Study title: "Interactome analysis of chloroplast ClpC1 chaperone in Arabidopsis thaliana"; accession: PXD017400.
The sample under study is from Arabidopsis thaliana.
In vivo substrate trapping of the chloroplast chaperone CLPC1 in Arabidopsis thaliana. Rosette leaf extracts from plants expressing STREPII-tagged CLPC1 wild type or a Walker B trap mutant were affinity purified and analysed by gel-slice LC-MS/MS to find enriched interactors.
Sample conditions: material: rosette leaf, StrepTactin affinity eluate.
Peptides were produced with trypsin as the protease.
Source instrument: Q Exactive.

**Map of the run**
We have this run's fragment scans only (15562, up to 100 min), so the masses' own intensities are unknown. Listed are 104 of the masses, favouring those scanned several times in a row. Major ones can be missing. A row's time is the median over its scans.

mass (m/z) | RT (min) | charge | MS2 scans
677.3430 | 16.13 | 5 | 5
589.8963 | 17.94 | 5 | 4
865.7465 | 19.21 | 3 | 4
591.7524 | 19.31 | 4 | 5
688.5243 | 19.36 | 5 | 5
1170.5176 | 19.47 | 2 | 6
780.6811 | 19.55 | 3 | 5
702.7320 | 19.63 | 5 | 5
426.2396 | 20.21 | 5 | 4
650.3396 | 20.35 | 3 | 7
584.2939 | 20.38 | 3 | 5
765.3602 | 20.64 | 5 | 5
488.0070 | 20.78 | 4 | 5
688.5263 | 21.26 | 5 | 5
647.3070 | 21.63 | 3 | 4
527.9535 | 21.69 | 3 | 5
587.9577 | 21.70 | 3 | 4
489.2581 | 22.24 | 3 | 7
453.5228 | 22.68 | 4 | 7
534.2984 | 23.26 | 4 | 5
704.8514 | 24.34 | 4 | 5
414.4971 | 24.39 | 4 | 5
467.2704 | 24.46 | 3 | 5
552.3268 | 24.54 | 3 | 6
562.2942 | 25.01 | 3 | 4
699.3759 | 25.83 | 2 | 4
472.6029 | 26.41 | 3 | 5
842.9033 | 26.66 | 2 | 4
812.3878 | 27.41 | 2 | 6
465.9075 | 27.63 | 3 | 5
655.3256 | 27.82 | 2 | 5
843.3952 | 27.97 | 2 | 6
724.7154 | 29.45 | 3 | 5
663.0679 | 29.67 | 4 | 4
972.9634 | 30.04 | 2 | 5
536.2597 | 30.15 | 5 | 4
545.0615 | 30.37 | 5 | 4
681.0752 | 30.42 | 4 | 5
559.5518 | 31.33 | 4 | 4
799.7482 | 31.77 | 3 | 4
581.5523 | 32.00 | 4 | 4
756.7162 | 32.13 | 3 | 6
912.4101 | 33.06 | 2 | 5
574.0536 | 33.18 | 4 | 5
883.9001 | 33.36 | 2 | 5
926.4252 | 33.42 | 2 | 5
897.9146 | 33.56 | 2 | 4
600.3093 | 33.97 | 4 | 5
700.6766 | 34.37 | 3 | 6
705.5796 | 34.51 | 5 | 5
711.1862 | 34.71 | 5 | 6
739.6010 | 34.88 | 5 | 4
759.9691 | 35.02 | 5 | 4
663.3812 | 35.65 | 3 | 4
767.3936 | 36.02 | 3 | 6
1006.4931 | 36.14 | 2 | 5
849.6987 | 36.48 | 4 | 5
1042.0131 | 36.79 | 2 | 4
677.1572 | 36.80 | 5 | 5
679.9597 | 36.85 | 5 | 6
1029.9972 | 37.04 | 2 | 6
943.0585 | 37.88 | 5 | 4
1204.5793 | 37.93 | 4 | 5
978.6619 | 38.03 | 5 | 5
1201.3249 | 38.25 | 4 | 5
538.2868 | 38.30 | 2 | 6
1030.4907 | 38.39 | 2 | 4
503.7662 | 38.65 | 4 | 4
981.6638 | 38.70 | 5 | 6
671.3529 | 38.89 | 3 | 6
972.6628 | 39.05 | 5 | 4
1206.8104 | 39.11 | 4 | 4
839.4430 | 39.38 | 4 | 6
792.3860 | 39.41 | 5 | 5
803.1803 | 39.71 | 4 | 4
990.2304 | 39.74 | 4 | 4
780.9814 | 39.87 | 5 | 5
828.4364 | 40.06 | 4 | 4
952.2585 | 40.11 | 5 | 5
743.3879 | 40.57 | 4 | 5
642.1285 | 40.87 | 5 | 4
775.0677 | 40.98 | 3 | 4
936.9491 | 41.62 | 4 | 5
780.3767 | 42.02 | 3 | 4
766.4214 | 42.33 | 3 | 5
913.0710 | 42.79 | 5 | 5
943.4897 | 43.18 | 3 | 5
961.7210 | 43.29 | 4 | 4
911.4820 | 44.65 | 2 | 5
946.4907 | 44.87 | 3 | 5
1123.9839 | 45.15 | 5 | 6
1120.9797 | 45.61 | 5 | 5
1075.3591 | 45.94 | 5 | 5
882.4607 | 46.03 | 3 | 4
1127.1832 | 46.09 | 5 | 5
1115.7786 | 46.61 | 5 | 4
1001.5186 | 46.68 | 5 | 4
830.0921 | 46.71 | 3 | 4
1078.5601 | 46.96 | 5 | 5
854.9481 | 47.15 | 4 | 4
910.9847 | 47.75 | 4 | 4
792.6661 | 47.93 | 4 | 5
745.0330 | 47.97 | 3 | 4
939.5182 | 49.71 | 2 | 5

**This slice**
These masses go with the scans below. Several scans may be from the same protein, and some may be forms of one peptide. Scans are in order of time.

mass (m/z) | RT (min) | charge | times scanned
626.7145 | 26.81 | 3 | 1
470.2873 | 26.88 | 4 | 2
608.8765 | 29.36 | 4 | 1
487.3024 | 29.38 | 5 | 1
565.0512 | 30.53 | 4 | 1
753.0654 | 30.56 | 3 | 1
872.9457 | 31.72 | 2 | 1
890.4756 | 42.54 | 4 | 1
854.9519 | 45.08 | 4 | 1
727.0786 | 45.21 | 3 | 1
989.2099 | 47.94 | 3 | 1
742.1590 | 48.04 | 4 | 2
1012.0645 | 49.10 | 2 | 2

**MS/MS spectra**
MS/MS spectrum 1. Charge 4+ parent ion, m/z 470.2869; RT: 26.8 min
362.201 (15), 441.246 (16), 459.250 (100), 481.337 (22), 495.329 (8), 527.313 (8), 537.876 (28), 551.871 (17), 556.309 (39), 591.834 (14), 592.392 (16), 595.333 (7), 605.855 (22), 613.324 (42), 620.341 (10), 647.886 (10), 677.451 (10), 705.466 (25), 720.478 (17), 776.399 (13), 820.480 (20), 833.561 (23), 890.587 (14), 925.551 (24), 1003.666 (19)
Peak annotations:
- y4, 362.201
- y5 +P, 459.250
- y6 +P, 556.309
- y7 +G, 613.324
- y8 +Y, 776.399
- b5, 495.329
- b6 +P, 592.392
- b7 +K, 720.478
- b11^2, 551.871
- y5-H2O, 441.246
Candidate: VGIKPPKGVLLYGPPGTGK [0.90]

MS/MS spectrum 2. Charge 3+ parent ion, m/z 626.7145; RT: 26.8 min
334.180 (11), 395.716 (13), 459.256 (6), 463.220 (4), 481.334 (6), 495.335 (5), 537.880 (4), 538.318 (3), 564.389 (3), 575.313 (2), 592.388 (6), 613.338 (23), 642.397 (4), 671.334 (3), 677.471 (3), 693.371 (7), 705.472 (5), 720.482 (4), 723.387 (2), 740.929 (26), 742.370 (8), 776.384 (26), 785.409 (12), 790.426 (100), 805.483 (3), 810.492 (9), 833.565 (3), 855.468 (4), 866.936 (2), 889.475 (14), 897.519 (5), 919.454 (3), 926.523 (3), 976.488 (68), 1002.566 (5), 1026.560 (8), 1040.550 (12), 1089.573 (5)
Same neutral mass as scan 1, at another charge and at about the same time. Shared peaks include that scan's b5, b6, b7, y5, y7 and y8.
Peak annotations:
- y5, 459.256
- y7 +GP, 613.338
- y8 +Y, 776.384
- y9 +L, 889.475
- y10 +L, 1002.566
- y15^2, 740.929
- b5, 495.335
- b6 +P, 592.388
- b7 +K, 720.482
- a6, 564.389
- int LYG, 334.180
Candidate: VGIKPPKGVLLYGPPGTGK [0.99]

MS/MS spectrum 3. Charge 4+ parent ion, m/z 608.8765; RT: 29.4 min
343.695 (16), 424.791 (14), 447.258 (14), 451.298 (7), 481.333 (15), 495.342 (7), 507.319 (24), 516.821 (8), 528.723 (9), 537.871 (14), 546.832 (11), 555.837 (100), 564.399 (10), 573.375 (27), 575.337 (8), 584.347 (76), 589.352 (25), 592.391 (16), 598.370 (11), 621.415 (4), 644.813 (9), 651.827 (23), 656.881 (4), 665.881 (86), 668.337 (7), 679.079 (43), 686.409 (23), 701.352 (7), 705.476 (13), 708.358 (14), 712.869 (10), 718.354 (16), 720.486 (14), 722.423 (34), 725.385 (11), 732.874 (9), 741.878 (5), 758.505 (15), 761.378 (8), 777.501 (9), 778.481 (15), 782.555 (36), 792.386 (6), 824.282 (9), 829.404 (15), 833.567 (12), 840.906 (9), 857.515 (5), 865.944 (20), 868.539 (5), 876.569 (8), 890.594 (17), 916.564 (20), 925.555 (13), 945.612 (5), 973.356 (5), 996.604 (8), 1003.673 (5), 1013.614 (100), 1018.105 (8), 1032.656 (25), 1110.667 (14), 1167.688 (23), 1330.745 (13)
Against scan 2, this peptide measures about 554.36 Da heavier. Shared peaks include scan 2's b6 and b7. Moved by the same mass, divided by the ion's charge: scan 2's y5 to 1013.614 (y10 here), y7 to 1167.688 (y12 here), y8 to 1330.745 (y13 here), y15^2 to 1018.105 (y20^2 here).
Peak annotations:
- y5, 573.375
- y9, 916.564
- y10 +P, 1013.614
- y11 +P, 1110.667
- y11^2, 555.837
- y12 +G, 1167.688
- y12^2, 584.347
- y13 +Y, 1330.745
- y13^2, 665.881
- y14^2 +L, 722.423
- y20^2, 1018.105
- y20^3, 679.079
- y23^3 +GIK, 778.481
- b6, 592.391
- b7 +K, 720.486
- b8 +G, 777.501
- b9 +V, 876.569
- y11-H2O^2, 546.832
- y12-H2O^2, 575.337
- y13-H2O^2, 656.881
- b18-H2O^2, 857.515
- int LLYG, 447.258
Candidate: VGIKPPKGVLLYGPPGTGKTLLAR [0.99]

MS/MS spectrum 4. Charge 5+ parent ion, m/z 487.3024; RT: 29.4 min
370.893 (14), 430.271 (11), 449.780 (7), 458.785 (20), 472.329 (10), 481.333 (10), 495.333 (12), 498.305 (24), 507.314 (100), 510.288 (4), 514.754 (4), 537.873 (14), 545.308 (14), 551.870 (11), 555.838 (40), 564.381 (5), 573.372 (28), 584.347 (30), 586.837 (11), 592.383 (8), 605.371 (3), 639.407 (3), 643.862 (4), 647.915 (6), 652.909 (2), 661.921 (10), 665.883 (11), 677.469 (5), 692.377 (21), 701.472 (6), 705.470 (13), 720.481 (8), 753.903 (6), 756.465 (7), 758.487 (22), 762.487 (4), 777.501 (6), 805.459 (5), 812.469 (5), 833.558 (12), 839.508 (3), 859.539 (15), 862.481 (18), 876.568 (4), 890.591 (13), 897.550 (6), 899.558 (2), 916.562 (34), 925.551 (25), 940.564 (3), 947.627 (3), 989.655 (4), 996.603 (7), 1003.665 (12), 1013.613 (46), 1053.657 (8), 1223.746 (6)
Same neutral mass as scan 3, in a different charge state and at about the same time. The peaks in common include scan 3's b8, b9, y5, y9, y10, y11^2, y12^2 and y13^2.
Peak annotations:
- y4, 472.329
- y5 +T, 573.372
- y6 +K, 701.472
- y7 +G, 758.487
- y8 +T, 859.539
- y8^2, 430.271
- y9 +G, 916.562
- y9^2, 458.785
- y10 +P, 1013.613
- y10^2, 507.314
- y11^2 +P, 555.838
- y11^3, 370.893
- y12^2 +G, 584.347
- y13^2 +Y, 665.883
- b5, 495.333
- b6 +P, 592.383
- b7 +K, 720.481
- b8 +G, 777.501
- b9 +V, 876.568
- b10 +L, 989.655
- b11^2 +L, 551.870
- b13^2 +YG, 661.921
- y9-H2O^2, 449.780
- y10-NH3, 996.603
- y10-H2O^2, 498.305
- b13-H2O^2, 652.909
Candidate: VGIKPPKGVLLYGPPGTGKTLLAR [0.99]

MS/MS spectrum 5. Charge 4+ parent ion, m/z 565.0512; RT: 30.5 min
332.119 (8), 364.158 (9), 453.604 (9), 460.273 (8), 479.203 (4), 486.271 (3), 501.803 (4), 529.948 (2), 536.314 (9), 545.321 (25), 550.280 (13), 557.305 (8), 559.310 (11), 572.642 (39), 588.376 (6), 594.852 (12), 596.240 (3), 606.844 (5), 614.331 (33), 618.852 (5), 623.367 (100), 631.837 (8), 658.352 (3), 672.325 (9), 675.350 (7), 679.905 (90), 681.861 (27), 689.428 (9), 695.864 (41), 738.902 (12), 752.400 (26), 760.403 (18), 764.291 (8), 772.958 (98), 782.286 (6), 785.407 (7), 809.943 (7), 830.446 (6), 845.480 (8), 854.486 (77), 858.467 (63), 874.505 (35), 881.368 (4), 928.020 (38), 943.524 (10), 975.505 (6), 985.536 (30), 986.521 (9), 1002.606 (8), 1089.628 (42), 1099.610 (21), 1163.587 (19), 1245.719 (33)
Peak annotations:
- y4, 460.273
- y5 +K, 588.376
- y6 +T, 689.428
- y8 +NA, 874.505
- y9 +K, 1002.606
- y9^2, 501.803
- y10 +S, 1089.628
- y10^2, 545.321
- y11^2 +V, 594.852
- y12 +G, 1245.719
- y12^2, 623.367
- y13^2 +L, 679.905
- y13^3, 453.604
- y15^2 +SV, 772.958
- y16^2 +Y, 854.486
- y17^2 +F, 928.020
- y18^2 +D, 985.536
- y10-H2O^2, 536.314
- y16-H2O^2, 845.480
- b8-H2O, 881.368
Candidate: ADTDFYSVLGVSKNATKAEIK [0.99]

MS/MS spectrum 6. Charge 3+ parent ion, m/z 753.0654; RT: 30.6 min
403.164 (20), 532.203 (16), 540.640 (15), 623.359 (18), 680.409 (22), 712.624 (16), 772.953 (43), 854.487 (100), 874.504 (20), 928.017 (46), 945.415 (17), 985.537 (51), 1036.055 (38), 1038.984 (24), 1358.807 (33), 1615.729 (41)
Same neutral mass as scan 5, at another charge and at about the same time. Shared peaks include scan 5's y8, y12^2, y15^2, y16^2, y17^2 and y18^2.
Peak annotations:
- y8, 874.504
- y12^2, 623.359
- y13 +L, 1358.807
- y15^2 +SV, 772.953
- y16^2 +Y, 854.487
- y17^2 +F, 928.017
- y18^2 +D, 985.537
- y19^2 +T, 1036.055
- b5-H2O, 532.203
Candidate: ADTDFYSVLGVSKNATKAEIK [0.90]

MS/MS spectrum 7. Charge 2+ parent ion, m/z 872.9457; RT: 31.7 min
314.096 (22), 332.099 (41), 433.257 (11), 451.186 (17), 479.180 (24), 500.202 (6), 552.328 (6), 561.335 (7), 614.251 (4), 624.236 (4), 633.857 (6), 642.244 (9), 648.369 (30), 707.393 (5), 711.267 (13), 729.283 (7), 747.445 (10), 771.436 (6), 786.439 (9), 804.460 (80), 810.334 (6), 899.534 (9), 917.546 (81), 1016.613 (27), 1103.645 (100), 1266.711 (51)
Peak annotations:
- y5, 561.335
- y6 +S, 648.369
- y7 +V, 747.445
- y8 +G, 804.460
- y9 +L, 917.546
- y10 +V, 1016.613
- y11 +S, 1103.645
- y11^2, 552.328
- y12 +Y, 1266.711
- y12^2, 633.857
- y13^2 +F, 707.393
- b4, 479.180
- b5 +Y, 642.244
- b6 +S, 729.283
- y9-H2O, 899.534
- b3-H2O, 314.096
- b5-H2O, 624.236
- b6-H2O, 711.267
- b7-H2O, 810.334
- a4, 451.186
- a5, 614.251
Candidate: DTDFYSVLGVSKNATK [0.99]

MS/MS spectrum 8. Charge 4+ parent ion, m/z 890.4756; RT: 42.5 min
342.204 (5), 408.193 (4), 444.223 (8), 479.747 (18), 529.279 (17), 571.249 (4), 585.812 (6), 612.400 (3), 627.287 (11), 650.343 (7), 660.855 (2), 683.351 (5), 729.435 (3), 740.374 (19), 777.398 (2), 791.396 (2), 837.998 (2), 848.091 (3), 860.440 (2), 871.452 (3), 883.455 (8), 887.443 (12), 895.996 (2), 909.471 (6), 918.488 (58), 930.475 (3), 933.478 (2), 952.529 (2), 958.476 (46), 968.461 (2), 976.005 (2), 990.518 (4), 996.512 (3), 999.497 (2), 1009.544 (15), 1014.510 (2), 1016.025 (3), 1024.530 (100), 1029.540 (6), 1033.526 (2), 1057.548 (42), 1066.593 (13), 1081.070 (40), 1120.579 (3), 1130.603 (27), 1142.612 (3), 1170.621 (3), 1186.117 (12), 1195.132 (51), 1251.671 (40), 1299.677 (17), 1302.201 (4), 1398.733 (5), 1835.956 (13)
Peak annotations:
- y3 +TC[Carbamidomethyl]K, 408.193
- y4 +Y, 571.249
- y15, 1835.956
- y15^2, 918.488
- y16^2 +D, 976.005
- y17^2 +P, 1024.530
- y17^3, 683.351
- y18^2 +I, 1081.070
- y19^2 +V, 1130.603
- y20^2 +E, 1195.132
- y21^2 +I, 1251.671
- b7, 627.287
- b8 +L, 740.374
- b9 +F, 887.443
- b9^2, 444.223
- b10 +A, 958.476
- b10^2, 479.747
- b11 +V, 1057.548
- b11^2, 529.279
- b12 +I, 1170.621
- b12^2, 585.812
- b13 +E, 1299.677
- b13^2, 650.343
- b14 +V, 1398.733
- y15-H2O^2, 909.471
- y17-NH3^2, 1016.025
- y20-H2O^2, 1186.117
- a10, 930.475
- int VIE, 342.204
Candidate: RGGSPGDLFAVIEVIPDPVLKRDDTNILYTC[Carbamidomethyl]K [0.90]

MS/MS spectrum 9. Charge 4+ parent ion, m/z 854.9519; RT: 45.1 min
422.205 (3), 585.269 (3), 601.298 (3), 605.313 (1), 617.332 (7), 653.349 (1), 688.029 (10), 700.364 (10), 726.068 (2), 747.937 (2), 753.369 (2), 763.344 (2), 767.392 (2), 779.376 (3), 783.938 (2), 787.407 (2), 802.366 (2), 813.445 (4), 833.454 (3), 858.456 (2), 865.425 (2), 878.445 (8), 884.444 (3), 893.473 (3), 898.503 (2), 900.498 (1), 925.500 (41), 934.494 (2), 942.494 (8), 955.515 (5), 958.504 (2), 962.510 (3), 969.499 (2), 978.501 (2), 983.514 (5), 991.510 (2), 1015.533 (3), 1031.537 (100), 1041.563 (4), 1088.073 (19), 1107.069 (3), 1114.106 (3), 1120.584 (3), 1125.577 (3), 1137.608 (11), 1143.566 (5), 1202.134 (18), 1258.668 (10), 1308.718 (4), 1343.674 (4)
Peak annotations:
- y3 +TC[Propionamide]K, 422.205
- y4 +Y, 585.269
- y15^3, 617.332
- y17^2 +PD, 1031.537
- y17^3, 688.029
- y18^2 +I, 1088.073
- y19^2 +V, 1137.608
- y20^2 +E, 1202.134
- y21^2 +I, 1258.668
- y30^3, 1120.584
- b9, 802.366
- b12 +VIE, 1143.566
- int PGDLFA, 601.298
Candidate: GGSPGDLFAVIEVIPDPVLKRDDTNILYTC[Propionamide]K [0.35]; else none of these [0.65]

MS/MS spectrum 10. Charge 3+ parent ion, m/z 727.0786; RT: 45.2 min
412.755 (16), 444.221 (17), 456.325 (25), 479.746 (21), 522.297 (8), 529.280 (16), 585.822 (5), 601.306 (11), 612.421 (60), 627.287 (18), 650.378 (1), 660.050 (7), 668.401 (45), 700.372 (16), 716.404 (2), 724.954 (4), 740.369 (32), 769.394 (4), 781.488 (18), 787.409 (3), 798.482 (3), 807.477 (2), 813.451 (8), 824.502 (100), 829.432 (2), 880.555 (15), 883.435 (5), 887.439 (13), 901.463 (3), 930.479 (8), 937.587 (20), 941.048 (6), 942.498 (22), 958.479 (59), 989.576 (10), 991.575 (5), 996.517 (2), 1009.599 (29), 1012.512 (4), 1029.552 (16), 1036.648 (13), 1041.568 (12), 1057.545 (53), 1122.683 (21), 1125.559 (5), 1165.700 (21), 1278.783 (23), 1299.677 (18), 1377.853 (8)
Against scan 8, the neutral mass is about 1379.66 Da lighter. Shared peaks include scan 8's b9, b9^2, b10, b10^2, b11, b11^2, b12^2 and b13.
Peak annotations:
- y4, 456.325
- y6 +PD, 668.401
- y7 +I, 781.488
- y8 +V, 880.555
- y9 +E, 1009.599
- y10 +I, 1122.683
- b7, 627.287
- b8 +L, 740.369
- b9 +F, 887.439
- b9^2, 444.221
- b10 +A, 958.479
- b10^2, 479.746
- b11 +V, 1057.545
- b11^2, 529.280
- b12^2 +I, 585.822
- b13 +E, 1299.677
- y9-H2O, 991.575
- a10, 930.479
- a11, 1029.552
- int PDPVL, 522.297
Candidate: RGGSPGDLFAVIEVIPDPVLK [0.99]

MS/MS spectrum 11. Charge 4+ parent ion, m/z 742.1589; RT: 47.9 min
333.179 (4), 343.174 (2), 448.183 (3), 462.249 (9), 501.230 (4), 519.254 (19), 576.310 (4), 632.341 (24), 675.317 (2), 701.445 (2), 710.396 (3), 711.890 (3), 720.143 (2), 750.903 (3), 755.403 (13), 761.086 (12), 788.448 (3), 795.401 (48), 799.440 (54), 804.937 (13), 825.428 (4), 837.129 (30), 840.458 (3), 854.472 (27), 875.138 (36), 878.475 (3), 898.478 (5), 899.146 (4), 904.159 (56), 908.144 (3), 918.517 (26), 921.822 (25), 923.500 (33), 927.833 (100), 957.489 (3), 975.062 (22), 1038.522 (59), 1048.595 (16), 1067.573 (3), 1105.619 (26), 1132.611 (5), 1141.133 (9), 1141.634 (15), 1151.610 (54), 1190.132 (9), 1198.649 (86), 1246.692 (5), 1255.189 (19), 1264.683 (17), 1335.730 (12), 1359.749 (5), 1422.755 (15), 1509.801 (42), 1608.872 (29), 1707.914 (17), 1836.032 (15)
Peak annotations:
- y5, 519.254
- y6 +I, 632.341
- y7 +Y, 795.401
- y8 +K, 923.500
- y8^2, 462.249
- y9 +D, 1038.522
- y10 +I, 1151.610
- y10^2, 576.310
- y11 +I, 1264.683
- y12 +A, 1335.730
- y13 +S, 1422.755
- y13^2, 711.890
- y14 +S, 1509.801
- y14^2, 755.403
- y15 +V, 1608.872
- y15^2, 804.937
- y16 +V, 1707.914
- y16^2, 854.472
- y17 +K, 1836.032
- y17^2, 918.517
- y18^2 +L, 975.062
- y19^2 +F, 1048.595
- y20^2 +N, 1105.619
- y21^2 +A, 1141.133
- y21^3, 761.086
- y22^2 +D, 1198.649
- y22^3, 799.440
- y23^2 +I, 1255.189
- y23^3, 837.129
- y24^3 +N, 875.138
- y25^3 +S, 904.159
- y26^3 +A, 927.833
- b25^3, 878.475
- y11-H2O, 1246.692
- y21-NH3^2, 1132.611
- y22-NH3^2, 1190.132
- int DANF, 448.183
- y21^2 13C, 1141.634
Candidate: AIASNIDANFLKVVSSAIIDKYIGESAR [0.99]

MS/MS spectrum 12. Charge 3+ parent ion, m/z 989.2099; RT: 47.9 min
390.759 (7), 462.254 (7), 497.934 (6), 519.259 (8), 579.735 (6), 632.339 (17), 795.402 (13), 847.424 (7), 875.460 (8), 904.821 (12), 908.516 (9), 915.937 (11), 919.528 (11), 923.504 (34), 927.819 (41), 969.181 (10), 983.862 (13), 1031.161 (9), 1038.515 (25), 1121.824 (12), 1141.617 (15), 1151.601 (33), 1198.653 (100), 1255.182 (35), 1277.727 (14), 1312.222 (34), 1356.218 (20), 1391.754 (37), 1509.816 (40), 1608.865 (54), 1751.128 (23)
The same neutral mass as scan 11, in a different charge state and at about the same time. The peaks in common include scan 11's y8, y8^2, y9, y10, y14, y15, y22^2 and y23^2.
Peak annotations:
- y5, 519.259
- y6 +I, 632.339
- y7 +Y, 795.402
- y8 +K, 923.504
- y8^2, 462.254
- y9 +D, 1038.515
- y10 +I, 1151.601
- y14, 1509.816
- y15 +V, 1608.865
- y22^2, 1198.653
- y23^2 +I, 1255.182
- y24^2 +N, 1312.222
Candidate: AIASNIDANFLKVVSSAIIDKYIGESAR [0.90]

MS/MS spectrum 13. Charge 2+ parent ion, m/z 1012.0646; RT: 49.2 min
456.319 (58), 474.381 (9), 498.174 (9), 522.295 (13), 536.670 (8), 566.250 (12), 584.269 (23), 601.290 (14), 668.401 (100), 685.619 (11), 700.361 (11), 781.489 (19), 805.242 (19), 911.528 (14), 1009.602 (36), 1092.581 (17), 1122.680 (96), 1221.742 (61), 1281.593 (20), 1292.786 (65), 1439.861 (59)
Relative to scan 10, this peptide measures about 156.10 Da lighter. Shared peaks include that scan's y4, y6, y7, y9 and y10. Shifted by that mass: scan 10's b8 to 584.269 (b7 here).
Peak annotations:
- y4, 456.319
- y6 +PD, 668.401
- y7 +I, 781.489
- y9 +EV, 1009.602
- y10 +I, 1122.680
- y11 +V, 1221.742
- y12 +A, 1292.786
- y13 +F, 1439.861
- y17^2, 911.528
- b7, 584.269
- b7-H2O, 566.250
- int PDPVL, 522.295
Candidate: GGSPGDLFAVIEVIPDPVLK [0.90]

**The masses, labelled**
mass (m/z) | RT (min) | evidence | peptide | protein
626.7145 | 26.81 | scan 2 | VGIKPPKGVLLYGPPGTGK | RPT4A (or a close relative)
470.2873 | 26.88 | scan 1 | VGIKPPKGVLLYGPPGTGK | RPT4A (or a close relative)
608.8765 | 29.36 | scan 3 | VGIKPPKGVLLYGPPGTGKTLLAR | RPT4A (or a close relative)
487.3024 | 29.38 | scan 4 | VGIKPPKGVLLYGPPGTGKTLLAR | RPT4A (or a close relative)
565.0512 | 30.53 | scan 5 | ADTDFYSVLGVSKNATKAEIK | Uncharacterized protein (A0A5S9Y0X2)
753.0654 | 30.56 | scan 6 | ADTDFYSVLGVSKNATKAEIK | Uncharacterized protein (A0A5S9Y0X2)
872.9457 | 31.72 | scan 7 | DTDFYSVLGVSKNATK | Uncharacterized protein (A0A5S9Y0X2)
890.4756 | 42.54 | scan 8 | RGGSPGDLFAVIEVIPDPVLKRDDTNILYTC[Carbamidomethyl]K | Uncharacterized protein (A0A5S9Y0X2)
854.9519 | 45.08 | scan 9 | GGSPGDLFAVIEVIPDPVLKRDDTNILYTC[Propionamide]K (only a guess) | Uncharacterized protein (A0A5S9Y0X2), if the peptide is right
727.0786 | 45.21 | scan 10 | RGGSPGDLFAVIEVIPDPVLK | Uncharacterized protein (A0A5S9Y0X2)
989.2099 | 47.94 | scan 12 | AIASNIDANFLKVVSSAIIDKYIGESAR | RPT4A (or a close relative)
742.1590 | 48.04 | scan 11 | AIASNIDANFLKVVSSAIIDKYIGESAR | RPT4A (or a close relative)
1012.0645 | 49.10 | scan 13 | GGSPGDLFAVIEVIPDPVLK | Uncharacterized protein (A0A5S9Y0X2)

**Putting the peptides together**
- Scans 1, 2, 3, 4, 11 and 12: 3 peptides of 26S proteasome regulatory subunit 10B homolog A (RPT4A, Q9SEI3). These scans cover residues 168-219 of its 399 residues. Each could also come from a close relative.
- Scans 5, 6, 7, 8, 10 and 13: 5 peptides of Uncharacterized protein (C24_LOCUS20762, A0A5S9Y0X2). These scans cover residues 101-121 and 345-376 of its 466 residues. Scan 9 may belong here too.